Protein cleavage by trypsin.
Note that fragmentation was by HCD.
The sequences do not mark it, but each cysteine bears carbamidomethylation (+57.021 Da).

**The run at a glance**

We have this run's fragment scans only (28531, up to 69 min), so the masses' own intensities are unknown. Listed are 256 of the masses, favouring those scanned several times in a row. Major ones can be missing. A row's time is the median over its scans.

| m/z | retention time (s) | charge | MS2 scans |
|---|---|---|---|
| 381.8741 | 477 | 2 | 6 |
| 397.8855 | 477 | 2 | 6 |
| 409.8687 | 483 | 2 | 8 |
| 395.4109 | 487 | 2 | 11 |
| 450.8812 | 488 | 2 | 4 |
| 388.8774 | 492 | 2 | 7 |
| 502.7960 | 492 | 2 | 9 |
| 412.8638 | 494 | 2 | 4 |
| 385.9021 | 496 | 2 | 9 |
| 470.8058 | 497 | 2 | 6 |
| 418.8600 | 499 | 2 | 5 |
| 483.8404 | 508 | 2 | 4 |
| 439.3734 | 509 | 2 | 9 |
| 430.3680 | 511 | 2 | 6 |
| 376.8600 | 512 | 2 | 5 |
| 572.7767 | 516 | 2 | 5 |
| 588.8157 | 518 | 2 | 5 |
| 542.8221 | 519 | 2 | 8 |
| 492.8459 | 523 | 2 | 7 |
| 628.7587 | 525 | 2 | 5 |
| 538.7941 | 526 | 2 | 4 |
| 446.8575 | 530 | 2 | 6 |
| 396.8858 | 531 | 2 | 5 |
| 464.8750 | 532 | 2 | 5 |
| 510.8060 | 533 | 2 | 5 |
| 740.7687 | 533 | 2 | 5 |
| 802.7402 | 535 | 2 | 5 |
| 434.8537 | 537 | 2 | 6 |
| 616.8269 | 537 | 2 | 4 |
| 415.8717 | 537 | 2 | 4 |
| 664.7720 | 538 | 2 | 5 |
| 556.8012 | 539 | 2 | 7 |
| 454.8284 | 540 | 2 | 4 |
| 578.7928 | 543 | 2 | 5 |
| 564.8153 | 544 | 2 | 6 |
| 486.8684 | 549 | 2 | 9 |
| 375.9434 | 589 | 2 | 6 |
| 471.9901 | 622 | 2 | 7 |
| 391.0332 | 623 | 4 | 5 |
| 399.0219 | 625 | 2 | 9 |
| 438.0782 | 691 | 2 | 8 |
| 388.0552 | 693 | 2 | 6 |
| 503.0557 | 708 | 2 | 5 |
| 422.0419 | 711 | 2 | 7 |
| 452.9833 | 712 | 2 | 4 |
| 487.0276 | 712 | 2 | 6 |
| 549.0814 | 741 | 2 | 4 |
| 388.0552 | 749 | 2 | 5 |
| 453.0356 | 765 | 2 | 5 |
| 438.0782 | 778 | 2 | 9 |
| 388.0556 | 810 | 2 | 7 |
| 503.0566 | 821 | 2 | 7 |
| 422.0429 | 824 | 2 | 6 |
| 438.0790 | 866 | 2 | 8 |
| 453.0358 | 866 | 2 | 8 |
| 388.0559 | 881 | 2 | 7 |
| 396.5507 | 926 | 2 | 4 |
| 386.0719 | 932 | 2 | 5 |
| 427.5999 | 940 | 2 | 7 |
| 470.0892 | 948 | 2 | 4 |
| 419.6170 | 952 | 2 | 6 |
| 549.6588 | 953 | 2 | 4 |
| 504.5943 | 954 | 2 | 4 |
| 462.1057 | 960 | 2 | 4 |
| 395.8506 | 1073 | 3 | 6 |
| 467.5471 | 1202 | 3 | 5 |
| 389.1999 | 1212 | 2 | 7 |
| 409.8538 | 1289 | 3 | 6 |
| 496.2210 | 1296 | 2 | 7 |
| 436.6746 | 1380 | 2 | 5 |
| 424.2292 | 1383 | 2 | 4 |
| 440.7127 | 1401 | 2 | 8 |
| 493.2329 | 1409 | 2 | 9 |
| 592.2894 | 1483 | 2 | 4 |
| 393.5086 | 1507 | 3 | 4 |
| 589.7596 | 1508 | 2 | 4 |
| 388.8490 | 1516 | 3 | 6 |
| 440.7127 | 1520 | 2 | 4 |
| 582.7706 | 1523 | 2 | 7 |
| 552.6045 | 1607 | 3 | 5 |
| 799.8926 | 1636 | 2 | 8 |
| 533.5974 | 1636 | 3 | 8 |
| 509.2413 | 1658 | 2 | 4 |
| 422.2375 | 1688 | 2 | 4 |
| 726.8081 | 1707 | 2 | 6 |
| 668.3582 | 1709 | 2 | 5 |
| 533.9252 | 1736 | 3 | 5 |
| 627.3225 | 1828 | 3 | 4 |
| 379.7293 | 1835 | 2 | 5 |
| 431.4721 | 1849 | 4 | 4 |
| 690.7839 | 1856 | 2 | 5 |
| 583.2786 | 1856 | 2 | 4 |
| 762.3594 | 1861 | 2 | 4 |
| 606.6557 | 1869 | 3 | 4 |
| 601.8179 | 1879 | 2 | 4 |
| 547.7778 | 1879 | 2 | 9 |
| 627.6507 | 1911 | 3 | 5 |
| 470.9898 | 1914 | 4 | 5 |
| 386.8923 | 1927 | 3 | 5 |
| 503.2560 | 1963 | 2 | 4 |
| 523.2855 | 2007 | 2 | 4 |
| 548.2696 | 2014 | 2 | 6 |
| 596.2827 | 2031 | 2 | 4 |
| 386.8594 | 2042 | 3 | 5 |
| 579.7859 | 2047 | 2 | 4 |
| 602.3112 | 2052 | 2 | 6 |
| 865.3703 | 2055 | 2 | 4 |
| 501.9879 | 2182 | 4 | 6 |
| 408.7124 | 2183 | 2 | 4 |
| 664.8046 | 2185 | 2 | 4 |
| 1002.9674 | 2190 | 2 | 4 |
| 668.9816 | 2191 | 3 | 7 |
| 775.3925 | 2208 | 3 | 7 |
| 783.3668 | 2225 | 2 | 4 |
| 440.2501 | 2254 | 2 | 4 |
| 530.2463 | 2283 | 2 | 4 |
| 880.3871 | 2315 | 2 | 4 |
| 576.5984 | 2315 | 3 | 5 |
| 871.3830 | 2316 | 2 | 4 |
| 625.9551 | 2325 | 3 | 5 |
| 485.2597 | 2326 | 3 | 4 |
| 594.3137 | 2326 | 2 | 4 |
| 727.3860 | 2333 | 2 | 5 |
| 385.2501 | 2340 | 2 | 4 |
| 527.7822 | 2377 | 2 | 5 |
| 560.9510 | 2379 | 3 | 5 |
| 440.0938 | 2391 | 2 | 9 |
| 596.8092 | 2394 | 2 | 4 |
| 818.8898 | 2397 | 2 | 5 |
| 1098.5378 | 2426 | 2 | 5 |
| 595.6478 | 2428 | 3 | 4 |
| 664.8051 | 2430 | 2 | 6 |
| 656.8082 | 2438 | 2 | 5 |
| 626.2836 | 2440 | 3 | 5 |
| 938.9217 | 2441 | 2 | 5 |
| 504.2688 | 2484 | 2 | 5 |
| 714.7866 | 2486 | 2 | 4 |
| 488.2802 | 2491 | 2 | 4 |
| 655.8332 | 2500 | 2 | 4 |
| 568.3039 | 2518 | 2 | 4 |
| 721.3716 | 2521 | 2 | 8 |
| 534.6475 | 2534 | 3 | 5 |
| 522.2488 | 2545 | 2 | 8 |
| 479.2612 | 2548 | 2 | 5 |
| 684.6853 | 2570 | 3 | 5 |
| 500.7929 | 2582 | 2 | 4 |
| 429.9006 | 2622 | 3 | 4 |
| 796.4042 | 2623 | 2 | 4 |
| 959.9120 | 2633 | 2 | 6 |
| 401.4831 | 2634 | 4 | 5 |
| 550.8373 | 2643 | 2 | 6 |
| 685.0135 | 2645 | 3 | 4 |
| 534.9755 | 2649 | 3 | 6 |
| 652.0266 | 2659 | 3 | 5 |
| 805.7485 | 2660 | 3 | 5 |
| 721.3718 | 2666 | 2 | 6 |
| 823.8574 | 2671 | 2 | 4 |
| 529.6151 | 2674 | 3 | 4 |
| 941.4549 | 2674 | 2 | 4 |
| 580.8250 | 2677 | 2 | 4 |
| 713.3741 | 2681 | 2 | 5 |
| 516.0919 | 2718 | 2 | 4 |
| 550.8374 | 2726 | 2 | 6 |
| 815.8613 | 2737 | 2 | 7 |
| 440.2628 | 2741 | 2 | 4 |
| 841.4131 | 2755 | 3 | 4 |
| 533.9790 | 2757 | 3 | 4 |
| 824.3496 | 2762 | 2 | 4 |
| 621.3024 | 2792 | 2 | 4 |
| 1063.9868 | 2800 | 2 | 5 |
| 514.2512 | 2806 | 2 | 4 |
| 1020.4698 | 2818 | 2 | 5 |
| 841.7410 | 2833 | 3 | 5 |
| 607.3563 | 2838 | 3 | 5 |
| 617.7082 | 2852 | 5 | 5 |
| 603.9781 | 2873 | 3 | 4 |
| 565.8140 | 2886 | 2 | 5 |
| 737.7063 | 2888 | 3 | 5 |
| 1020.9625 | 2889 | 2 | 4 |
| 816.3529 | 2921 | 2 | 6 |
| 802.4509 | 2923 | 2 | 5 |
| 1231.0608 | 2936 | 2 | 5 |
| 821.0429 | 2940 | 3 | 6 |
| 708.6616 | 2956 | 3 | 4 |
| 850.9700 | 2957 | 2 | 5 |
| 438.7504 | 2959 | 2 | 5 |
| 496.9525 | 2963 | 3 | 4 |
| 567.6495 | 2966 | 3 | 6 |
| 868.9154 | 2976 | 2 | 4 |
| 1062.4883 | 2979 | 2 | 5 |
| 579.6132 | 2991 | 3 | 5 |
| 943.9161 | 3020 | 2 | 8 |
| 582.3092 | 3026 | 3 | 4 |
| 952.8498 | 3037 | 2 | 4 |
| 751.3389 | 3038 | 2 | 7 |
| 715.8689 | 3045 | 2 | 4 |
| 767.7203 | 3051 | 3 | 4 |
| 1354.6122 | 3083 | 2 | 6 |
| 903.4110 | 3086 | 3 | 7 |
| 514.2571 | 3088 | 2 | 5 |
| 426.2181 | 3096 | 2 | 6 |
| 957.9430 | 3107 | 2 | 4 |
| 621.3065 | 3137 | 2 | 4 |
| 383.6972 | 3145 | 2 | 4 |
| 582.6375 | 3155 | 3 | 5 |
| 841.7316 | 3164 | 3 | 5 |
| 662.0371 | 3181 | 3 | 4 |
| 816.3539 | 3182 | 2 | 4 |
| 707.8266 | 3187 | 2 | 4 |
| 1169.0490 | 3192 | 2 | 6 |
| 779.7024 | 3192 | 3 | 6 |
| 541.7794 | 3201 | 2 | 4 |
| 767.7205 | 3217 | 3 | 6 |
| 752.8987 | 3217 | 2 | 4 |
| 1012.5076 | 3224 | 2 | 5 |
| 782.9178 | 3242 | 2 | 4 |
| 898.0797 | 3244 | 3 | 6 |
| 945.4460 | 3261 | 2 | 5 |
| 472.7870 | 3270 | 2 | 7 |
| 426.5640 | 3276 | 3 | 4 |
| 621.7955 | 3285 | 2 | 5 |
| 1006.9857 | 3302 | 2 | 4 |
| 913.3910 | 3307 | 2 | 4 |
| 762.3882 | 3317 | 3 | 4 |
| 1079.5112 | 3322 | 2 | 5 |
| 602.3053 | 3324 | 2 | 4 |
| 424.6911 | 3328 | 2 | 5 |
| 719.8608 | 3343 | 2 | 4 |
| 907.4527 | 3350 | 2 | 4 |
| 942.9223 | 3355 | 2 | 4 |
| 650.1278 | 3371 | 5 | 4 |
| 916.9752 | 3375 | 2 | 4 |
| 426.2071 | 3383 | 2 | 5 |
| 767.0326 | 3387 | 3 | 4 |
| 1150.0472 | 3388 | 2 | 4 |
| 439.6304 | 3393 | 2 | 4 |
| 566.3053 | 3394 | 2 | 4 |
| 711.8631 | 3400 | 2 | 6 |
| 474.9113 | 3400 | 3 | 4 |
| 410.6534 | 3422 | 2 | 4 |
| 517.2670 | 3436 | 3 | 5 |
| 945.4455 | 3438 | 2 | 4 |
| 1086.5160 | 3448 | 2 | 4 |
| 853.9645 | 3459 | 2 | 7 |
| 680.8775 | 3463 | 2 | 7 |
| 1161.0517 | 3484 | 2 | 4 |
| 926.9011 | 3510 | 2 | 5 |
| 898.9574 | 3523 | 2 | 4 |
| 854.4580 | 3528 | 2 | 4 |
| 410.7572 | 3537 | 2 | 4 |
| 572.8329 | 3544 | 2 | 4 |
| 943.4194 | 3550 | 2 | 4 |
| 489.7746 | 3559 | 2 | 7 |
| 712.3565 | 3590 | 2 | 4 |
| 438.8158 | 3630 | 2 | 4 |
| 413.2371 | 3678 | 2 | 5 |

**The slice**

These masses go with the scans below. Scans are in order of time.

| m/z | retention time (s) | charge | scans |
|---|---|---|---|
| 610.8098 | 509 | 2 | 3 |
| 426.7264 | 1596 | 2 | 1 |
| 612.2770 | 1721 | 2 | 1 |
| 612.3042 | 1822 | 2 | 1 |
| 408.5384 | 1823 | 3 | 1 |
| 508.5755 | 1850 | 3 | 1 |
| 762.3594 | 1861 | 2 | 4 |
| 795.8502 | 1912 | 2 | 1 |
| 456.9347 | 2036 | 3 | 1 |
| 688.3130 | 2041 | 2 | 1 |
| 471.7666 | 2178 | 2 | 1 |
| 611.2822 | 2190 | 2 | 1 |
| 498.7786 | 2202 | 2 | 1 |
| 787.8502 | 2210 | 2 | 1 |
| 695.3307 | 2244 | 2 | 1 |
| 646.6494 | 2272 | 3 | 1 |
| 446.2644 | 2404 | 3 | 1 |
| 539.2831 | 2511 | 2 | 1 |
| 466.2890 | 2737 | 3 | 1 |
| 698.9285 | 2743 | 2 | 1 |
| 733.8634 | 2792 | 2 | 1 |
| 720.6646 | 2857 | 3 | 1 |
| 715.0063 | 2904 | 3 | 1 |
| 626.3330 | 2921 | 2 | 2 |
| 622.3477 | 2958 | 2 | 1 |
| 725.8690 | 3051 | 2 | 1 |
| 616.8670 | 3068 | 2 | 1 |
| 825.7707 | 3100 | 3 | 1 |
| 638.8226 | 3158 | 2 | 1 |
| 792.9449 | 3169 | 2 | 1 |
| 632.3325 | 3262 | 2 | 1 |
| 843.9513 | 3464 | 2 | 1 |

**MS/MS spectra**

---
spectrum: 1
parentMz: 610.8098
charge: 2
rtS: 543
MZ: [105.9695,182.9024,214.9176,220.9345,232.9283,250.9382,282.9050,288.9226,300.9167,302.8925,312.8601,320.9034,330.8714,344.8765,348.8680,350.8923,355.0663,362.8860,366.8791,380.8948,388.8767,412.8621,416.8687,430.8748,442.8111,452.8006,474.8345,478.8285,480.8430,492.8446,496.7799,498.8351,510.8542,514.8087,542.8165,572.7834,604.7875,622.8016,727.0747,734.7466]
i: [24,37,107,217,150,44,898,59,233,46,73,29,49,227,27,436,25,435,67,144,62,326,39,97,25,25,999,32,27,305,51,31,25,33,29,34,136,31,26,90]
ID: no peptide assigned

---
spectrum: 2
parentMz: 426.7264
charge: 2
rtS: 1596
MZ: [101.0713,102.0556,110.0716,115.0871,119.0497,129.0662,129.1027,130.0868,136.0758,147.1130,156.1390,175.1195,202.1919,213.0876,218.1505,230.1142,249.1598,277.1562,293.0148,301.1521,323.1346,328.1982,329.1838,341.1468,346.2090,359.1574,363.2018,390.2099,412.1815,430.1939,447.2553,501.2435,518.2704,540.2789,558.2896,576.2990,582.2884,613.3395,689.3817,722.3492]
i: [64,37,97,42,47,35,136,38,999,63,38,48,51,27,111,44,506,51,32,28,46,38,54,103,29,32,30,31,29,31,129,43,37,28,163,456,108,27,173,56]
ID: YIETQAK
Estimated probability: 0.98
Runners-up: none in contention
Peak assignments: 101.0713 = imm(Q), 102.0556 = imm(E), 129.1027 = y1-H2O, 130.0868 = y1-NH3, 136.0758 = imm(Y), 147.1130 = y1, 218.1505 = y2, 230.1142 = internal TQ, 249.1598 = a2, 277.1562 = b2, 301.1521 = internal TQA, 328.1982 = y3-H2O, 329.1838 = y3-NH3, 341.1468 = internal ETQ-H2O, 346.2090 = y3, 359.1574 = internal ETQ, 430.1939 = internal ETQA, 447.2553 = y4, 558.2896 = y5-H2O, 576.2990 = y5, 689.3817 = y6

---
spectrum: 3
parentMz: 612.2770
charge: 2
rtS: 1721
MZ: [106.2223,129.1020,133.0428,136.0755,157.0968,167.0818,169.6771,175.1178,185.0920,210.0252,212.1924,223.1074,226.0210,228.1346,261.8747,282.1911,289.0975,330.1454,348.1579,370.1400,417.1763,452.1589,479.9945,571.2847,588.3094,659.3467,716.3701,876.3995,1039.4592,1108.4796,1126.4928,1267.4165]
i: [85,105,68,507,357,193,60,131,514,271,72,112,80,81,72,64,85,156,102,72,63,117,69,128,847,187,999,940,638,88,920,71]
ID: PSYCGAPTSQR
Estimated probability: 0.99
Runners-up: none in contention
Peak assignments: 133.0428 = imm(C(cam)), 136.0755 = imm(Y), 157.0968 = a2, 167.0818 = b2-H2O, 175.1178 = y1, 185.0920 = b2, 289.0975 = internal CGA, 330.1454 = b3-H2O, 348.1579 = b3, 452.1589 = internal YCGA, 571.2847 = y5-NH3, 588.3094 = y5, 659.3467 = y6, 716.3701 = y7, 876.3995 = y8, 1039.4592 = y9, 1108.4796 = y10-H2O, 1126.4928 = y10

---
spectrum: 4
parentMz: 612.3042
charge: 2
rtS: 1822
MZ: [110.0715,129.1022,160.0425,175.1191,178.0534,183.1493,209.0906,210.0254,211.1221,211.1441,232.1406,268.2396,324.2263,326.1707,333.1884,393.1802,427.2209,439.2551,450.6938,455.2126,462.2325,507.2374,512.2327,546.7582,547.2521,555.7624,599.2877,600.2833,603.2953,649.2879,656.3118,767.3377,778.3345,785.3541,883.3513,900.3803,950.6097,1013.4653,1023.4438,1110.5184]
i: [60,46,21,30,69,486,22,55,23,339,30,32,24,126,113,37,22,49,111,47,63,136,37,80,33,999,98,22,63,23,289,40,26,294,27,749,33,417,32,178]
ID: LPIDEGHETGR
Estimated probability: 0.99
Runners-up: none in contention
Peak assignments: 110.0715 = imm(H), 175.1191 = y1, 183.1493 = a2, 211.1441 = b2, 232.1406 = y2, 324.2263 = b3, 326.1707 = internal PID, 333.1884 = y3, 393.1802 = y7^2, 439.2551 = b4, 450.6938 = y8^2, 455.2126 = internal PIDE, 462.2325 = y4, 507.2374 = y9^2, 512.2327 = internal PIDEG, 546.7582 = y10-H2O^2, 547.2521 = y10-NH3^2, 555.7624 = y10^2, 599.2877 = y5, 603.2953 = parent-H2O^2, 656.3118 = y6, 767.3377 = y7-H2O, 785.3541 = y7, 883.3513 = y8-NH3, 900.3803 = y8, 1013.4653 = y9, 1110.5184 = y10

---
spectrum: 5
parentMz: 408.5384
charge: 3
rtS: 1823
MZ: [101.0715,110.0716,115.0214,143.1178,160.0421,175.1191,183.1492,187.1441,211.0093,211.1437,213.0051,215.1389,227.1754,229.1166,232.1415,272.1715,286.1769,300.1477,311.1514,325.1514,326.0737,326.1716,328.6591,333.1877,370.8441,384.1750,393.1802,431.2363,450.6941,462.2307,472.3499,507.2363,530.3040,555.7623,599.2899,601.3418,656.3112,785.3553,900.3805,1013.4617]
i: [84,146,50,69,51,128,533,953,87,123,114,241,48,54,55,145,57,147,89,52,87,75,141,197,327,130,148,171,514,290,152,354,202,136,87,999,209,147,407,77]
Same neutral mass as scan 4, in a different charge state and at about the same time. Recurring here: scan 4's y6, y7, y7^2, y8, y8^2, y9, y9^2 and y10^2.
ID: LPIDEGHETGR
Estimated probability: 0.99
Runners-up: none in contention
Peak assignments: 110.0716 = imm(H), 175.1191 = y1, 183.1492 = a2, 211.1437 = b2, 229.1166 = internal ID, 232.1415 = y2, 300.1477 = y5^2, 326.1716 = internal PID, 328.6591 = y6^2, 333.1877 = y3, 370.8441 = y10^3, 384.1750 = y7-H2O^2, 393.1802 = y7^2, 450.6941 = y8^2, 462.2307 = y4, 507.2363 = y9^2, 555.7623 = y10^2, 599.2899 = y5, 656.3112 = y6, 785.3553 = y7, 900.3805 = y8, 1013.4617 = y9
Another precursor seems to contribute: TLAVNAAR [z=2] - 215.1389 = b2, 286.1769 = b3, 431.2363 = y4, 530.3040 = y5, 601.3418 = y6

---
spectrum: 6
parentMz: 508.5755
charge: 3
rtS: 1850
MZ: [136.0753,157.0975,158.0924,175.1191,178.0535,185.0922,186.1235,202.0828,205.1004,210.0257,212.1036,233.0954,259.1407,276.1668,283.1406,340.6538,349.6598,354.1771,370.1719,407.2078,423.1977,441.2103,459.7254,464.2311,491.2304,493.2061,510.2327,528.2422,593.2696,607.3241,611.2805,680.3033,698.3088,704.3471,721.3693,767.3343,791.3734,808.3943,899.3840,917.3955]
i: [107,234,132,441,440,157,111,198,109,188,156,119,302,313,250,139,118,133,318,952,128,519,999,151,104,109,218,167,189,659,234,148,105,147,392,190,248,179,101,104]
ID: SPNAASTSSNVTMTR
Estimated probability: 0.98
Runners-up: none in contention
Peak assignments: 157.0975 = a2, 158.0924 = y1-NH3, 175.1191 = y1, 185.0922 = b2, 202.0828 = internal SN, 205.1004 = internal TM-CO, 212.1036 = internal PN, 233.0954 = internal TM, 259.1407 = y2-NH3, 276.1668 = y2, 283.1406 = internal PNA, 354.1771 = internal PNAA, 370.1719 = b4, 407.2078 = y3, 423.1977 = b5-H2O, 441.2103 = b5, 491.2304 = y4-NH3, 510.2327 = b6-H2O, 528.2422 = b6, 607.3241 = y5, 611.2805 = b7-H2O, 698.3088 = b8-H2O, 704.3471 = y6-NH3, 721.3693 = y6, 791.3734 = y7-NH3, 808.3943 = y7, 899.3840 = b10-H2O, 917.3955 = b10

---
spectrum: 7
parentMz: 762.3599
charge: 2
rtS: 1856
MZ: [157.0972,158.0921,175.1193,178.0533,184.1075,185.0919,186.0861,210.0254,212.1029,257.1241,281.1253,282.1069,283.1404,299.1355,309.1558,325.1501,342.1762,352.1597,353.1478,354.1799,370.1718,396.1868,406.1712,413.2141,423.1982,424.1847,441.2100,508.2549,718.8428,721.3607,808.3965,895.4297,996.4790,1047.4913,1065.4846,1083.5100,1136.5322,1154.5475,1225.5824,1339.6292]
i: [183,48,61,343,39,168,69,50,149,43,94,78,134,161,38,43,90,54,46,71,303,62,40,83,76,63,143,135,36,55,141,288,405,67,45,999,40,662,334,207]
The same neutral mass as scan 6, in a different charge state and at about the same time. Recurring here: that scan's b2, b4, b5, y1, y6 and y7.
ID: SPNAASTSSNVTMTR
Estimated probability: 0.99
Runners-up: none in contention
Peak assignments: 157.0972 = a2, 158.0921 = y1-NH3, 175.1193 = y1, 184.1075 = internal PN-CO, 185.0919 = b2, 186.0861 = internal NA, 212.1029 = internal PN, 257.1241 = internal NAA, 281.1253 = b3-H2O, 282.1069 = b3-NH3, 283.1404 = internal PNA, 299.1355 = b3, 342.1762 = a4, 352.1597 = b4-H2O, 353.1478 = b4-NH3, 354.1799 = internal PNAA, 370.1718 = b4, 396.1868 = y7-NH3^2, 413.2141 = a5, 423.1982 = b5-H2O, 424.1847 = b5-NH3, 441.2100 = b5, 508.2549 = y4, 718.8428 = y14^2, 721.3607 = y6, 808.3965 = y7, 895.4297 = y8, 996.4790 = y9, 1083.5100 = y10, 1136.5322 = y11-H2O, 1154.5475 = y11, 1225.5824 = y12, 1339.6292 = y13

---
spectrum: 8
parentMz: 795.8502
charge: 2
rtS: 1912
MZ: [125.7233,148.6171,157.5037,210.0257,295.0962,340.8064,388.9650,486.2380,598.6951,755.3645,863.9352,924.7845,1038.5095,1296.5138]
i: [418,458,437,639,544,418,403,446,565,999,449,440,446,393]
ID: KGGNEPATPGQMAGM[Oxidation]E
Estimated probability: 0.55
Runners-up: none in contention
Peak assignments: 295.0962 = y2, 486.2380 = b5, 755.3645 = b8

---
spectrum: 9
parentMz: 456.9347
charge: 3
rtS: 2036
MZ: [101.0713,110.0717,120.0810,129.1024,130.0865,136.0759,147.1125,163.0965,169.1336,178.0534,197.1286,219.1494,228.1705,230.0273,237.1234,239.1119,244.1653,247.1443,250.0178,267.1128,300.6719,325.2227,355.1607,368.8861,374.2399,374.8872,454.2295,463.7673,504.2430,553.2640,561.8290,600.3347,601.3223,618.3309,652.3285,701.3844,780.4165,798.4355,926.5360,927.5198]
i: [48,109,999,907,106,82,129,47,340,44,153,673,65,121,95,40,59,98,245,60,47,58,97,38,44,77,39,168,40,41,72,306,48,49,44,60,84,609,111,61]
ID: FVPVKPTPEQVK
Estimated probability: 0.99
Runners-up: none in contention
Peak assignments: 101.0713 = imm(Q), 120.0810 = imm(F), 129.1024 = y1-H2O, 130.0865 = y1-NH3, 147.1125 = y1, 169.1336 = internal VP-CO, 197.1286 = internal VP, 219.1494 = a2, 228.1705 = y2-H2O, 247.1443 = b2, 300.6719 = y5^2, 325.2227 = internal PVK, 355.1607 = internal PEQ, 374.2399 = y3, 374.8872 = y10^3, 454.2295 = internal PEQV, 463.7673 = y8^2, 553.2640 = internal PTPEQ, 561.8290 = y10^2, 600.3347 = y5, 652.3285 = internal PTPEQV, 701.3844 = y6, 780.4165 = y7-H2O, 798.4355 = y7, 926.5360 = y8

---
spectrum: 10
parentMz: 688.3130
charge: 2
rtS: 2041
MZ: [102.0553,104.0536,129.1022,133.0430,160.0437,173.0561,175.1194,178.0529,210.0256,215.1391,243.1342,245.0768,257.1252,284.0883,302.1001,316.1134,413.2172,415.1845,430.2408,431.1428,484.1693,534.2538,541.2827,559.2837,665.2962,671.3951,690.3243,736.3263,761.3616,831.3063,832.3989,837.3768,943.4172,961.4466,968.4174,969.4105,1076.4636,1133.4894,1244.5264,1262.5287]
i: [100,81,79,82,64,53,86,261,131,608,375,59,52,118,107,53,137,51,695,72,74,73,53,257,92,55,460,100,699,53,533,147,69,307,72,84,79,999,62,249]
ID: IEGDEAAMEPASR
Estimated probability: 0.99
Runners-up: none in contention
Peak assignments: 102.0553 = imm(E), 104.0536 = imm(M), 173.0561 = internal GD, 175.1194 = y1, 215.1391 = a2, 243.1342 = b2, 245.0768 = internal DE, 284.0883 = internal EGD-H2O, 302.1001 = internal EGD, 316.1134 = internal DEA, 413.2172 = y4-NH3, 415.1845 = b4, 430.2408 = y4, 431.1428 = internal EGDE, 559.2837 = y5, 690.3243 = y6, 761.3616 = y7, 832.3989 = y8, 961.4466 = y9, 1076.4636 = y10, 1133.4894 = y11, 1244.5264 = y12-H2O, 1262.5287 = y12

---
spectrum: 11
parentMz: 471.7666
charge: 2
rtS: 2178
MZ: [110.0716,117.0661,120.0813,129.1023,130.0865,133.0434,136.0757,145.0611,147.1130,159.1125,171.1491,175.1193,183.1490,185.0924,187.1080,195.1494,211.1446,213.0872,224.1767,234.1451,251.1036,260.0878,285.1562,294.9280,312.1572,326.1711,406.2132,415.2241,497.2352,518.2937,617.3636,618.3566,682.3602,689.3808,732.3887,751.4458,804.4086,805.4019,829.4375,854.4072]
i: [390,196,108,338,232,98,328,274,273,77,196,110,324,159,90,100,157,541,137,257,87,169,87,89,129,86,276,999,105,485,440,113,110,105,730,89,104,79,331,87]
ID: LPDVGGAVSK
Estimated probability: 0.99
Runners-up: none in contention
Peak assignments: 129.1023 = y1-H2O, 130.0865 = y1-NH3, 147.1130 = y1, 159.1125 = internal VS-CO, 183.1490 = a2, 185.0924 = internal PD-CO, 187.1080 = internal VS, 211.1446 = b2, 213.0872 = internal PD, 234.1451 = y2, 285.1562 = internal VGGA, 312.1572 = internal PDV, 326.1711 = b3, 415.2241 = y9^2, 497.2352 = internal PDVGGA, 518.2937 = y6, 617.3636 = y7, 732.3887 = y8, 829.4375 = y9

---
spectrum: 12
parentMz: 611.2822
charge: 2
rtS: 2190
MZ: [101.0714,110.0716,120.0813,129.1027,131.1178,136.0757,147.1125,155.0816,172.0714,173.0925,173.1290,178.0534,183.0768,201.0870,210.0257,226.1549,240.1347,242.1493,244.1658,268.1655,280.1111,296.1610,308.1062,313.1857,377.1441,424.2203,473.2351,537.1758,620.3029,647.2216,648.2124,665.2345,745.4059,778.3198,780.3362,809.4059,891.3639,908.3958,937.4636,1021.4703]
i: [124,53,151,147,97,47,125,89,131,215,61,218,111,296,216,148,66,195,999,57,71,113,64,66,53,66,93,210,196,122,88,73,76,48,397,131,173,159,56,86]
ID: EALQCFNDPK
Estimated probability: 0.99
Runners-up: none in contention
Peak assignments: 101.0714 = imm(Q), 120.0813 = imm(F), 129.1027 = y1-H2O, 147.1125 = y1, 173.0925 = a2, 183.0768 = b2-H2O, 201.0870 = b2, 226.1549 = y2-H2O, 242.1493 = internal LQ, 244.1658 = y2, 280.1111 = internal CF-CO, 296.1610 = b3-H2O, 308.1062 = internal CF, 313.1857 = internal ALQ, 377.1441 = internal FND, 424.2203 = b4-H2O, 473.2351 = y4, 537.1758 = internal CFND, 620.3029 = y5, 780.3362 = y6, 891.3639 = y7-NH3, 908.3958 = y7, 1021.4703 = y8

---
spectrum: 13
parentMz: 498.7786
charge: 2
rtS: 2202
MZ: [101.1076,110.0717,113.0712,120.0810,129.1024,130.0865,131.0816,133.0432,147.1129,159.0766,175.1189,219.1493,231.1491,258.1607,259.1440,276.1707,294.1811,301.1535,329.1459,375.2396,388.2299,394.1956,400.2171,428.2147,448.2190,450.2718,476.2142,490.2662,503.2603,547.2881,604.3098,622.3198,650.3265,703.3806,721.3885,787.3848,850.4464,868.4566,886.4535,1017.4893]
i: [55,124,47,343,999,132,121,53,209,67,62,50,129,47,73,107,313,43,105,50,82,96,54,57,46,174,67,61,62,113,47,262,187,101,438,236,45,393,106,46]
ID: KFVGDGVFK
Estimated probability: 0.99
Runners-up: none in contention
Peak assignments: 101.1076 = a1, 120.0810 = imm(F), 129.1024 = y1-H2O, 130.0865 = y1-NH3, 147.1129 = y1, 258.1607 = b2-H2O, 259.1440 = b2-NH3, 276.1707 = b2, 294.1811 = y2, 329.1459 = internal VGDG, 375.2396 = b3, 450.2718 = y4, 490.2662 = parent-NH3^2, 547.2881 = b5, 604.3098 = b6, 622.3198 = y6, 703.3806 = b7, 721.3885 = y7, 850.4464 = b8, 868.4566 = y8

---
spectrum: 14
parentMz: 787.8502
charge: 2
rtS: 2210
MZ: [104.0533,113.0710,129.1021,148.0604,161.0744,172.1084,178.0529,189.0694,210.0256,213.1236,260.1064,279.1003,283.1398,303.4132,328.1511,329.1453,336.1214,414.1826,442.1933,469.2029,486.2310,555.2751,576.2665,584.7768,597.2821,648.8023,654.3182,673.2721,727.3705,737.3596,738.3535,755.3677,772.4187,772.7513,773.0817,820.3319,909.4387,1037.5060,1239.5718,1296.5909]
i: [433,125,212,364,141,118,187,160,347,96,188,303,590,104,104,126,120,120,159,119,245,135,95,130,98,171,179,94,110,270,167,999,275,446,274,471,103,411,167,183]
ID: KGGNEPATPGQMAGME
Estimated probability: 0.99
Runners-up: none in contention
Peak assignments: 104.0533 = imm(M), 148.0604 = y1, 161.0744 = internal GM-CO, 189.0694 = internal GM, 260.1064 = internal QM, 279.1003 = y2, 283.1398 = internal PGQ, 336.1214 = y3, 414.1826 = internal PGQM, 469.2029 = b5-NH3, 486.2310 = b5, 576.2665 = b12-NH3^2, 584.7768 = b12^2, 648.8023 = b14^2, 654.3182 = b7, 727.3705 = a8, 737.3596 = b8-H2O, 755.3677 = b8, 820.3319 = y8, 909.4387 = b10, 1037.5060 = b11, 1239.5718 = b13, 1296.5909 = b14

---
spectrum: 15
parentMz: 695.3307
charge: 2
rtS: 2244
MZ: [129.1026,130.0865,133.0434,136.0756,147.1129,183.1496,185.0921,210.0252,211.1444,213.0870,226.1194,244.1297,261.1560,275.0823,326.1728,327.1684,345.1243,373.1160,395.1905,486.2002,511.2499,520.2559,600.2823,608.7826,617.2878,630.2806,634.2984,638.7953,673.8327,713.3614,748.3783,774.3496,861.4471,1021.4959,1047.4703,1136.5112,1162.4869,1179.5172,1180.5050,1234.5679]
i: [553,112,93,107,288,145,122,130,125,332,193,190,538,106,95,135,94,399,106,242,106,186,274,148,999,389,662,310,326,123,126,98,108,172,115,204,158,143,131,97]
ID: IPDCLR[Deamidated]NCVNK
Estimated probability: 0.90
Runners-up: none in contention
Peak assignments: 129.1026 = y1-H2O, 130.0865 = y1-NH3, 133.0434 = imm(C(cam)), 147.1129 = y1, 183.1496 = a2, 185.0921 = internal PD-CO, 211.1444 = b2, 213.0870 = internal PD, 244.1297 = y2-NH3, 261.1560 = y2, 275.0823 = internal NC, 326.1728 = b3, 373.1160 = internal PDC, 486.2002 = b4, 520.2559 = y4, 630.2806 = y10-NH3^2, 634.2984 = y5, 638.7953 = y10^2, 774.3496 = y6-NH3, 1047.4703 = y8-NH3, 1179.5172 = y9

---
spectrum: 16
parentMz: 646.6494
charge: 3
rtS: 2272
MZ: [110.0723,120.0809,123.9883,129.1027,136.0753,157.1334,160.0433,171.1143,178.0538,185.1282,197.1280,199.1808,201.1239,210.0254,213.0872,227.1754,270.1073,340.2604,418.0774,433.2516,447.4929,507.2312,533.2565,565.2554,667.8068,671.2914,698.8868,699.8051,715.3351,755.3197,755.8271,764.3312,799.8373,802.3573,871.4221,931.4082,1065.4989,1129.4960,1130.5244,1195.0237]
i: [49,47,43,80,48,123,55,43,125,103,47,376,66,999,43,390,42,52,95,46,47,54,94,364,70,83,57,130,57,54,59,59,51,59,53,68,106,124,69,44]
ID: LILAEGPDPTESHAM[Oxidation]ANR
Estimated probability: 0.99
Runners-up: none in contention
Peak assignments: 110.0723 = imm(H), 157.1334 = internal LA-CO, 185.1282 = internal LA, 199.1808 = a2, 213.0872 = internal PD, 227.1754 = b2, 270.1073 = internal GPD, 340.2604 = b3, 507.2312 = y4, 533.2565 = y10-CH4SO^2, 565.2554 = y10^2, 667.8068 = y13-CH4SO^2, 671.2914 = y12^2, 699.8051 = y13^2, 715.3351 = y6, 755.3197 = y14-H2O^2, 755.8271 = y14-NH3^2, 764.3312 = y14^2, 799.8373 = y15^2, 802.3573 = y7, 931.4082 = y8, 1065.4989 = y10-CH4SO, 1129.4960 = y10

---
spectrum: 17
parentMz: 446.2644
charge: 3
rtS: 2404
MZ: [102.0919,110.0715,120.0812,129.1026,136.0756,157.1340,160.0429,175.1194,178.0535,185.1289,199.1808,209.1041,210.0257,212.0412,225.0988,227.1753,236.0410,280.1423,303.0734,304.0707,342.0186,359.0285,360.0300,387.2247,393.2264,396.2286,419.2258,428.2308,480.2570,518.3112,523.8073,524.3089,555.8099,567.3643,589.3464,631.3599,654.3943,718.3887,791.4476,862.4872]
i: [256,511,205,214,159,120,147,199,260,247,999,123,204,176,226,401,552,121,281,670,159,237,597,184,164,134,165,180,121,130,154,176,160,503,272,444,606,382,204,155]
ID: ILLAAHSPVLM[Oxidation]R
Estimated probability: 0.90
Runners-up: none in contention
Peak assignments: 110.0715 = imm(H), 175.1194 = y1, 199.1808 = a2, 227.1753 = b2, 280.1423 = internal AAH, 393.2264 = internal LAAH, 396.2286 = y7-CH4SO^2, 419.2258 = y7-H2O^2, 428.2308 = y7^2, 523.8073 = y10-CH4SO^2, 524.3089 = y10-CH4SO^2 iso1, 555.8099 = y10^2, 567.3643 = y5-CH4SO, 631.3599 = y5, 654.3943 = y6-CH4SO, 718.3887 = y6, 791.4476 = y7-CH4SO, 862.4872 = y8-CH4SO

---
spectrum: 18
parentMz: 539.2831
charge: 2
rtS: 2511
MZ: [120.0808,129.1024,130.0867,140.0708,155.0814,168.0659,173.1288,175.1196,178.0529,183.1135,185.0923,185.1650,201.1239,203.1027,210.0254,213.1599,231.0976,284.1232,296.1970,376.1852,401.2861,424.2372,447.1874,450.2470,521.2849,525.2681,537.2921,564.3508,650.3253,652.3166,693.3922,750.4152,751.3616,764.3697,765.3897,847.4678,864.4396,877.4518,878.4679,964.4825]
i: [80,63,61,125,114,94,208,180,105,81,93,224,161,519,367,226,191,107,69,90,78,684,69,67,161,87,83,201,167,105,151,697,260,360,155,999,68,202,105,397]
ID: TEPGEYLIR
Estimated probability: 0.99
Runners-up: none in contention
Peak assignments: 155.0814 = internal PG, 175.1196 = y1, 203.1027 = a2, 231.0976 = b2, 284.1232 = internal EPG, 401.2861 = y3, 424.2372 = y7^2, 447.1874 = internal PGEY, 564.3508 = y4, 693.3922 = y5, 750.4152 = y6, 847.4678 = y7
Another precursor seems to contribute: ISLNEAQFR [z=2] - 201.1239 = b2, 450.2470 = y3, 521.2849 = y4, 650.3253 = y5, 764.3697 = y6, 877.4518 = y7, 964.4825 = y8

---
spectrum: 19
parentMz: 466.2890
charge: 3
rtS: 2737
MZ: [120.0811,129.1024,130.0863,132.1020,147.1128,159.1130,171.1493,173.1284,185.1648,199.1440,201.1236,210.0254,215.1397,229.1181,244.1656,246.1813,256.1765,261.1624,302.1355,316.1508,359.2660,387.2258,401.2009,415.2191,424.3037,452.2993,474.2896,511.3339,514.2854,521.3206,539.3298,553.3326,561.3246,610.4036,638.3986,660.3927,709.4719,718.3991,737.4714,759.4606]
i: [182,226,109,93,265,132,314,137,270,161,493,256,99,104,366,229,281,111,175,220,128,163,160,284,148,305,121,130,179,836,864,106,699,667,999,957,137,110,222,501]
ID: RVPVSVVVSDIVK
Estimated probability: 0.99
Runners-up: none in contention
Peak assignments: 120.0811 = b2-NH3^2, 129.1024 = y1-H2O, 130.0863 = y1-NH3, 147.1128 = y1, 171.1493 = internal VV-CO, 199.1440 = internal VV, 201.1236 = internal DI-CO, 229.1181 = internal DI, 246.1813 = y2, 256.1765 = b2, 261.1624 = b5-H2O^2, 302.1355 = internal VSD, 316.1508 = internal SDI, 359.2660 = y3, 401.2009 = internal VVSD, 415.2191 = internal VSDI, 424.3037 = a4, 452.2993 = b4, 474.2896 = y4, 511.3339 = a5, 521.3206 = b5-H2O, 539.3298 = b5, 561.3246 = y5, 610.4036 = a6, 638.3986 = b6, 660.3927 = y6, 709.4719 = a7, 737.4714 = b7, 759.4606 = y7

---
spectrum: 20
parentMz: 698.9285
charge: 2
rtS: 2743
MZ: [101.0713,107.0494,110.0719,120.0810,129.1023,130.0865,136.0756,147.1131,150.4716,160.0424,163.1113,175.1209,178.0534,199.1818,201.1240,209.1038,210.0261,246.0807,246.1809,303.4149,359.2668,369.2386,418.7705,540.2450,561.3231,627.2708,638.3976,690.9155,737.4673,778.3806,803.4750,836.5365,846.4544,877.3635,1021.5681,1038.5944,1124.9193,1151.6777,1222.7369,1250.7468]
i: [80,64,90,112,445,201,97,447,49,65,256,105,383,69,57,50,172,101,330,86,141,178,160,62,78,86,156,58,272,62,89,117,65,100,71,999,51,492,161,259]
Same neutral mass as scan 19, at another charge and at about the same time. Shared peaks include scan 19's b6, b7, y1, y2, y3 and y5.
ID: RVPVSVVVSDIVK
Estimated probability: 0.99
Runners-up: none in contention
Peak assignments: 129.1023 = y1-H2O, 130.0865 = y1-NH3, 147.1131 = y1, 246.1809 = y2, 359.2668 = y3, 369.2386 = b7^2, 418.7705 = b8^2, 561.3231 = y5, 638.3976 = b6, 737.4673 = b7, 836.5365 = b8, 1021.5681 = b10-NH3, 1038.5944 = b10, 1151.6777 = b11, 1222.7369 = y12-H2O, 1250.7468 = b12

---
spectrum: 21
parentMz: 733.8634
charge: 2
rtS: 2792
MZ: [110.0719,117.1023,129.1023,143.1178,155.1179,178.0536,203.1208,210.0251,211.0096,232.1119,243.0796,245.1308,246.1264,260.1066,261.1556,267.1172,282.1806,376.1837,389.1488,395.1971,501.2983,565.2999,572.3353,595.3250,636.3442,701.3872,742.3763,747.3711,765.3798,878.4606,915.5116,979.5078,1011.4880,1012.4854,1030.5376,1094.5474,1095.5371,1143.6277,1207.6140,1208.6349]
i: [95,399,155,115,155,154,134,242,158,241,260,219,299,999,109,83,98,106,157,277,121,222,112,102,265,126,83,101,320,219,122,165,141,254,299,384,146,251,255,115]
ID: VCIDTIEAGIM[Oxidation]TK
Estimated probability: 0.99
Runners-up: none in contention
Peak assignments: 129.1023 = y1-H2O, 232.1119 = a2, 260.1066 = b2, 389.1488 = internal CID, 395.1971 = y3, 501.2983 = y5-CH4SO, 565.2999 = y5, 572.3353 = y6-CH4SO, 636.3442 = y6, 747.3711 = y7-H2O, 765.3798 = y7, 878.4606 = y8, 915.5116 = y9-CH4SO, 979.5078 = y9, 1030.5376 = y10-CH4SO, 1094.5474 = y10, 1143.6277 = y11-CH4SO, 1207.6140 = y11

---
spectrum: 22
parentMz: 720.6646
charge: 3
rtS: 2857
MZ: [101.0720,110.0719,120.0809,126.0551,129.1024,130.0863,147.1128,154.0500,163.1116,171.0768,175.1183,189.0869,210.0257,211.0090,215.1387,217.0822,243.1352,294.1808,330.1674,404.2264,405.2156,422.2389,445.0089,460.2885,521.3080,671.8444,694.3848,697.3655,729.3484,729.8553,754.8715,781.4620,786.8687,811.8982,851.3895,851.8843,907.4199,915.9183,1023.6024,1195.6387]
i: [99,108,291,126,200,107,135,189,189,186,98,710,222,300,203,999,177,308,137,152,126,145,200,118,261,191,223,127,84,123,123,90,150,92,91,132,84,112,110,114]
ID: SELEEN[Deamidated]DM[Oxidation]GDNKFIVQFK
Estimated probability: 0.98
Runners-up: none in contention
Peak assignments: 101.0720 = imm(Q), 120.0809 = imm(F), 129.1024 = y1-H2O, 130.0863 = y1-NH3, 147.1128 = y1, 189.0869 = a2, 215.1387 = internal EL-CO, 217.0822 = b2, 243.1352 = internal EL, 294.1808 = y2, 330.1674 = b3, 404.2264 = y3-H2O, 405.2156 = y3-NH3, 422.2389 = y3, 521.3080 = y4, 671.8444 = y11^2, 729.3484 = y12^2, 729.8553 = y12^2 iso1, 754.8715 = y13-CH4SO^2, 781.4620 = y6, 786.8687 = y13^2, 851.3895 = y14^2, 851.8843 = y14^2 iso1, 915.9183 = y15^2, 1023.6024 = y8, 1195.6387 = y10

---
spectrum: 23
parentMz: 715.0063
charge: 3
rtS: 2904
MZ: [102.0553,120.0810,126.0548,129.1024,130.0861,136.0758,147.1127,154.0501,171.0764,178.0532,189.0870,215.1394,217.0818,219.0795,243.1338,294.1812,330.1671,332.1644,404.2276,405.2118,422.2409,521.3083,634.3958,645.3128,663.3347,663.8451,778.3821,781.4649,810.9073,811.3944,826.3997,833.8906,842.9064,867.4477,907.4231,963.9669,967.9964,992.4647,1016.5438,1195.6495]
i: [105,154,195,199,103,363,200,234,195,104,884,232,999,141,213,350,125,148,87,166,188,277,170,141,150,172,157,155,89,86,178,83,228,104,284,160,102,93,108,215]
Compared with scan 22, this peptide measures about 16.97 Da lighter. Recurring here: scan 22's b2, b3, y1, y2, y3, y4, y6 and y10. Shifted by that mass, divided by the ion's charge: that scan's y13^2 to 778.3821, y14^2 to 842.9064, y15^2 to 907.4231.
ID: SELEENDMGDNKFIVQFK
Estimated probability: 0.99
Runners-up: none in contention
Peak assignments: 102.0553 = imm(E), 120.0810 = imm(F), 129.1024 = y1-H2O, 130.0861 = y1-NH3, 147.1127 = y1, 189.0870 = a2, 215.1394 = internal EL-CO, 217.0818 = b2, 243.1338 = internal EL, 294.1812 = y2, 330.1671 = b3, 404.2276 = y3-H2O, 405.2118 = y3-NH3, 422.2409 = y3, 521.3083 = y4, 634.3958 = y5, 663.8451 = y11^2, 778.3821 = y13^2, 781.4649 = y6, 833.8906 = y14-H2O^2, 842.9064 = y14^2, 907.4231 = y15^2, 963.9669 = y16^2, 1195.6495 = y10

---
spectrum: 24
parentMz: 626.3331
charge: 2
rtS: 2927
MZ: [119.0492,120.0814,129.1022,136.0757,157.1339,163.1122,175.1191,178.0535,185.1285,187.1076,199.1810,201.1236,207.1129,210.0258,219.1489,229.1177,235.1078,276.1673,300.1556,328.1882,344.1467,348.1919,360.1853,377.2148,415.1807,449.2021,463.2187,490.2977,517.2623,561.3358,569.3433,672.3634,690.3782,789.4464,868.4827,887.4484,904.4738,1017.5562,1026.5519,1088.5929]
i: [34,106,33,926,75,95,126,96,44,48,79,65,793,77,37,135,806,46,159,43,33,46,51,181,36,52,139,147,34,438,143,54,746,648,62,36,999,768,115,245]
ID: YALDVEAITTR
Estimated probability: 0.99
Runners-up: none in contention
Peak assignments: 136.0757 = imm(Y), 157.1339 = internal AL-CO, 175.1191 = y1, 185.1285 = internal AL, 201.1236 = internal LD-CO, 207.1129 = a2, 229.1177 = internal LD, 235.1078 = b2, 276.1673 = y2, 300.1556 = internal ALD, 328.1882 = internal LDV, 344.1467 = internal DVE, 348.1919 = b3, 360.1853 = y3-NH3, 377.2148 = y3, 415.1807 = internal DVEA, 463.2187 = b4, 490.2977 = y4, 561.3358 = y5, 672.3634 = y6-H2O, 690.3782 = y6, 789.4464 = y7, 887.4484 = y8-NH3, 904.4738 = y8, 1017.5562 = y9, 1088.5929 = y10

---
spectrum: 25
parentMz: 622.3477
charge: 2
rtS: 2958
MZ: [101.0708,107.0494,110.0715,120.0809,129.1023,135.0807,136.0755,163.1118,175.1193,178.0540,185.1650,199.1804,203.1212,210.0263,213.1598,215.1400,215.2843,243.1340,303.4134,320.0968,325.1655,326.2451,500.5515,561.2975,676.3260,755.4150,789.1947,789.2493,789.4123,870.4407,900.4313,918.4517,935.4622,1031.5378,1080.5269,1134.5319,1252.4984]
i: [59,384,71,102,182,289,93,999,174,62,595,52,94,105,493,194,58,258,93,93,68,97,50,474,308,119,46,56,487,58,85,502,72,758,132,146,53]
ID: LVLELDGETVR
Estimated probability: 0.99
Runners-up: none in contention
Peak assignments: 175.1193 = y1, 185.1650 = a2, 213.1598 = b2, 215.1400 = internal LE-CO, 243.1340 = internal LE, 326.2451 = b3, 561.2975 = y5, 676.3260 = y6, 789.4123 = y7, 918.4517 = y8, 1031.5378 = y9

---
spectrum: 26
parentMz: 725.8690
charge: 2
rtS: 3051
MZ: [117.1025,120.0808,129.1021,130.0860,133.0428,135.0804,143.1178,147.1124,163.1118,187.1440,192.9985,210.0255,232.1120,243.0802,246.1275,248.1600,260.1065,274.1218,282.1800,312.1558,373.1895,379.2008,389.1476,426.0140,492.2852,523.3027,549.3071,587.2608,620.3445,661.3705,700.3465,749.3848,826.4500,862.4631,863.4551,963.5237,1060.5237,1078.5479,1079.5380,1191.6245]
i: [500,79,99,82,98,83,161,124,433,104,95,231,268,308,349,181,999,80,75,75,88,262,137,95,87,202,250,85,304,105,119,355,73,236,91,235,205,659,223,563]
Against scan 21, the neutral mass is about 15.99 Da lighter. The peaks in common include that scan's b2. Shifted by that mass: scan 21's y3 to 379.2008, y5 to 549.3071, y6 to 620.3445, y7 to 749.3848, y8 to 862.4631.
ID: VCIDTIEAGIMTK
Estimated probability: 0.99
Runners-up: none in contention
Peak assignments: 129.1021 = y1-H2O, 130.0860 = y1-NH3, 133.0428 = imm(C(cam)), 147.1124 = y1, 232.1120 = a2, 246.1275 = internal CI-CO, 248.1600 = y2, 260.1065 = b2, 274.1218 = internal CI, 373.1895 = b3, 379.2008 = y3, 389.1476 = internal CID, 492.2852 = y4, 549.3071 = y5, 620.3445 = y6, 749.3848 = y7, 862.4631 = y8, 963.5237 = y9, 1060.5237 = y10-H2O, 1078.5479 = y10, 1191.6245 = y11

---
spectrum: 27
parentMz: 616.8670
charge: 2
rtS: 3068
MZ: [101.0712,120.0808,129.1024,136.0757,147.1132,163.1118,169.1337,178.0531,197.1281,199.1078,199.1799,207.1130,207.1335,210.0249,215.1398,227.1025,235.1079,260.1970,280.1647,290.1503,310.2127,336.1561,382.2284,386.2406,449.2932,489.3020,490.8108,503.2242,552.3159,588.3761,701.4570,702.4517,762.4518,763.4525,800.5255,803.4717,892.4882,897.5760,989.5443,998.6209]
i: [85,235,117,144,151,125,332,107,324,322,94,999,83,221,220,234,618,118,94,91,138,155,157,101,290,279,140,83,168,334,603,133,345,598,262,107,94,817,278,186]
ID: SFTPVLVGTALK
Estimated probability: 0.99
Runners-up: none in contention
Peak assignments: 120.0808 = imm(F), 129.1024 = y1-H2O, 147.1132 = y1, 169.1337 = internal PV-CO, 197.1281 = internal PV, 199.1078 = internal TP, 207.1130 = a2, 235.1079 = b2, 260.1970 = y2, 310.2127 = internal PVL, 336.1561 = b3, 449.2932 = y9^2, 489.3020 = y5, 490.8108 = y10-H2O^2, 588.3761 = y6, 701.4570 = y7, 800.5255 = y8, 897.5760 = y9, 998.6209 = y10

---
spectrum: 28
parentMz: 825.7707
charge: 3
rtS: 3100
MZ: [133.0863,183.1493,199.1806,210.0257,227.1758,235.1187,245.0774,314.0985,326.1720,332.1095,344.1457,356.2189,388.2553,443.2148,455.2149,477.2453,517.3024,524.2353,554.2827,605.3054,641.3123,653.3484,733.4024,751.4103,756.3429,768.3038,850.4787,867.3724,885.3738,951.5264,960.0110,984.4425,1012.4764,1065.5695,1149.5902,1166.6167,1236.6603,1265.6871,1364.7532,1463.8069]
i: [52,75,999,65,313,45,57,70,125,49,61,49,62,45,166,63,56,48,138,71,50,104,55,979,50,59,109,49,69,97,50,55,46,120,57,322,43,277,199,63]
ID: LIEDSPIDEVVVTNTVPHELQK
Estimated probability: 0.99
Runners-up: none in contention
Peak assignments: 199.1806 = a2, 227.1758 = b2, 235.1187 = internal PH, 245.0774 = internal ED, 314.0985 = internal EDS-H2O, 326.1720 = internal PID, 332.1095 = internal EDS, 344.1457 = internal DEV, 356.2189 = b3, 388.2553 = y3, 443.2148 = internal DEVV, 455.2149 = internal PIDE, 477.2453 = internal PHEL, 517.3024 = y4, 554.2827 = internal PIDEV, 605.3054 = internal PHELQ, 653.3484 = internal PIDEVV, 733.4024 = y6-H2O, 751.4103 = y6, 850.4787 = y7, 951.5264 = y8, 1012.4764 = b9, 1065.5695 = y9, 1149.5902 = y10-NH3, 1166.6167 = y10, 1265.6871 = y11, 1364.7532 = y12

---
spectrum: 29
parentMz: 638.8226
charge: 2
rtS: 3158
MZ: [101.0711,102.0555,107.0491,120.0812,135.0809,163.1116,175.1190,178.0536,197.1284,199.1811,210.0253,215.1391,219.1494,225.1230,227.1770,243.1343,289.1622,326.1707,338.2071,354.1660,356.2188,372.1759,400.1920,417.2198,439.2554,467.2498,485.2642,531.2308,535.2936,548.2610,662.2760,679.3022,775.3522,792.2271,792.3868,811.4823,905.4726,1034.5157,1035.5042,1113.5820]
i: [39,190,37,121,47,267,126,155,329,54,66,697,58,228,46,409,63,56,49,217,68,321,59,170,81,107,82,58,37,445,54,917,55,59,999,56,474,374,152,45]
ID: ELEILMMQNR
Estimated probability: 0.99
Runners-up: none in contention
Peak assignments: 101.0711 = imm(Q), 102.0555 = a1, 175.1190 = y1, 199.1811 = internal IL-CO, 215.1391 = a2, 225.1230 = b2-H2O, 227.1770 = internal IL, 243.1343 = b2, 289.1622 = y2, 338.2071 = internal LEI-H2O, 354.1660 = b3-H2O, 356.2188 = internal LEI, 372.1759 = b3, 400.1920 = y3-NH3, 417.2198 = y3, 467.2498 = b4-H2O, 485.2642 = b4, 531.2308 = y4-NH3, 548.2610 = y4, 662.2760 = y5-NH3, 679.3022 = y5, 775.3522 = y6-NH3, 792.3868 = y6, 905.4726 = y7, 1034.5157 = y8

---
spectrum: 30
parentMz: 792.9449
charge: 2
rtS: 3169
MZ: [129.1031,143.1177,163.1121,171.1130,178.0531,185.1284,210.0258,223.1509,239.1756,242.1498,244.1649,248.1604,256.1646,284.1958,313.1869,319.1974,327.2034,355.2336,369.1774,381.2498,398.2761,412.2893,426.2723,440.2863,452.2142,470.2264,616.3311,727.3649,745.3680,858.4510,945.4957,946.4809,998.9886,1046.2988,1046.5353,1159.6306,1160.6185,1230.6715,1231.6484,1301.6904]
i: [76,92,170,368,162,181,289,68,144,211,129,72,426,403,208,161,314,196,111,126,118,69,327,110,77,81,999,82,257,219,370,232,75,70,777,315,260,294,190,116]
ID: VALAALTSLEPAEATK
Estimated probability: 0.99
Runners-up: none in contention
Peak assignments: 129.1031 = y1-H2O, 143.1177 = a2, 171.1130 = b2, 185.1284 = internal AL, 248.1604 = y2, 256.1646 = internal ALA, 284.1958 = b3, 319.1974 = y3, 327.2034 = internal ALAA, 355.2336 = b4, 369.1774 = internal PAEA, 398.2761 = a5, 426.2723 = b5, 470.2264 = internal PAEAT, 616.3311 = y6, 727.3649 = y7-H2O, 745.3680 = y7, 858.4510 = y8, 945.4957 = y9, 1046.5353 = y10, 1159.6306 = y11, 1230.6715 = y12, 1301.6904 = y13

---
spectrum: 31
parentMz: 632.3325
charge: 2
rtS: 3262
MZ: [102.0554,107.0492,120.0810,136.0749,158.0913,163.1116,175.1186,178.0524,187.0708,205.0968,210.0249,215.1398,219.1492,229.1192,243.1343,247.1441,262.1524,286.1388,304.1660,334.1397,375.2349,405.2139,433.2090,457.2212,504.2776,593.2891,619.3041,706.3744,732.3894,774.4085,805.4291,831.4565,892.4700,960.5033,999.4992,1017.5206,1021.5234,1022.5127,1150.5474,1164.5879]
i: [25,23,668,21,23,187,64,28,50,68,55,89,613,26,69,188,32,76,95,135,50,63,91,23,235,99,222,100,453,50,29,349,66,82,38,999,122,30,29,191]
ID: VFGEVLDELSR
Estimated probability: 0.99
Runners-up: none in contention
Peak assignments: 102.0554 = imm(E), 120.0810 = imm(F), 158.0913 = y1-NH3, 175.1186 = y1, 187.0708 = internal GE, 205.0968 = internal FG, 215.1398 = internal EL-CO, 219.1492 = a2, 229.1192 = internal EV, 243.1343 = internal EL, 247.1441 = b2, 262.1524 = y2, 286.1388 = internal GEV, 304.1660 = b3, 334.1397 = internal FGE, 375.2349 = y3, 405.2139 = a4, 433.2090 = b4, 504.2776 = y4, 619.3041 = y5, 732.3894 = y6, 831.4565 = y7, 960.5033 = y8, 1017.5206 = y9, 1164.5879 = y10

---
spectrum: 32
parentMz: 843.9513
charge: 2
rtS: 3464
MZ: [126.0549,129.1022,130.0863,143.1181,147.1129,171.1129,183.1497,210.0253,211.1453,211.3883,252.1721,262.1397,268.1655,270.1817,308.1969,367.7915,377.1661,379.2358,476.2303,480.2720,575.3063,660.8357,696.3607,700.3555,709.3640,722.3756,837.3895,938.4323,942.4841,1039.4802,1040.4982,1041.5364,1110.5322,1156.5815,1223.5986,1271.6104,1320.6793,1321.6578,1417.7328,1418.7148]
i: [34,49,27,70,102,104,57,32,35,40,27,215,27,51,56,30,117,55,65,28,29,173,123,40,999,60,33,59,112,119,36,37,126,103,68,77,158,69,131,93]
ID: GLVPPLATTDFVVDDK
Estimated probability: 0.99
Runners-up: none in contention
Peak assignments: 129.1022 = y1-H2O, 130.0863 = y1-NH3, 143.1181 = a2, 147.1129 = y1, 171.1129 = b2, 183.1497 = internal PL-CO, 211.1453 = internal PL, 252.1721 = b3-H2O, 262.1397 = y2, 270.1817 = b3, 308.1969 = internal PPL, 377.1661 = y3, 379.2358 = internal PPLA, 476.2303 = y4, 575.3063 = y5, 660.8357 = y12^2, 700.3555 = y13-H2O^2, 709.3640 = y13^2, 722.3756 = y6, 837.3895 = y7, 938.4323 = y8, 1039.4802 = y9, 1110.5322 = y10, 1223.5986 = y11, 1320.6793 = y12, 1417.7328 = y13

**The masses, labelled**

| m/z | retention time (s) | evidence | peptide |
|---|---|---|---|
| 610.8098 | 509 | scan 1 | no label |
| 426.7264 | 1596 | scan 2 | YIETQAK |
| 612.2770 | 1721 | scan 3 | PSYCGAPTSQR |
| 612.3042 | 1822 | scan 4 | LPIDEGHETGR |
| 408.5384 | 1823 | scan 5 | LPIDEGHETGR |
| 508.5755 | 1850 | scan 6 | SPNAASTSSNVTMTR |
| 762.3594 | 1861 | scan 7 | SPNAASTSSNVTMTR |
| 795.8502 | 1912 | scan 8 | KGGNEPATPGQMAGM[Oxidation]E (uncertain) |
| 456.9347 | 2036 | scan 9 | FVPVKPTPEQVK |
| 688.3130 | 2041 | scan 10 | IEGDEAAMEPASR |
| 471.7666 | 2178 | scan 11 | LPDVGGAVSK |
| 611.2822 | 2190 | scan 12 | EALQCFNDPK |
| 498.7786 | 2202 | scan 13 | KFVGDGVFK |
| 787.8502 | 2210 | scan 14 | KGGNEPATPGQMAGME |
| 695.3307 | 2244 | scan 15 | IPDCLR[Deamidated]NCVNK |
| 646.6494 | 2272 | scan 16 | LILAEGPDPTESHAM[Oxidation]ANR |
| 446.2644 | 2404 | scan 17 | ILLAAHSPVLM[Oxidation]R |
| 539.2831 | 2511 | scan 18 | TEPGEYLIR |
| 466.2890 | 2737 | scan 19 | RVPVSVVVSDIVK |
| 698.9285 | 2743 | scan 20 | RVPVSVVVSDIVK |
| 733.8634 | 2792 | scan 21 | VCIDTIEAGIM[Oxidation]TK |
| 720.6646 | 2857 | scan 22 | SELEEN[Deamidated]DM[Oxidation]GDNKFIVQFK |
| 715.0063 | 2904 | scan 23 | SELEENDMGDNKFIVQFK |
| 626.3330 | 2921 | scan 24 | YALDVEAITTR |
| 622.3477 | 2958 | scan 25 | LVLELDGETVR |
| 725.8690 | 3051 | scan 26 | VCIDTIEAGIMTK |
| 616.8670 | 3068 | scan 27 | SFTPVLVGTALK |
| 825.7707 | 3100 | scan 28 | LIEDSPIDEVVVTNTVPHELQK |
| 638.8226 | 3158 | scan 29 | ELEILMMQNR |
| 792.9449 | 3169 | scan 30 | VALAALTSLEPAEATK |
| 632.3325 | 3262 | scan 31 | VFGEVLDELSR |
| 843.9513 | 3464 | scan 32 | GLVPPLATTDFVVDDK |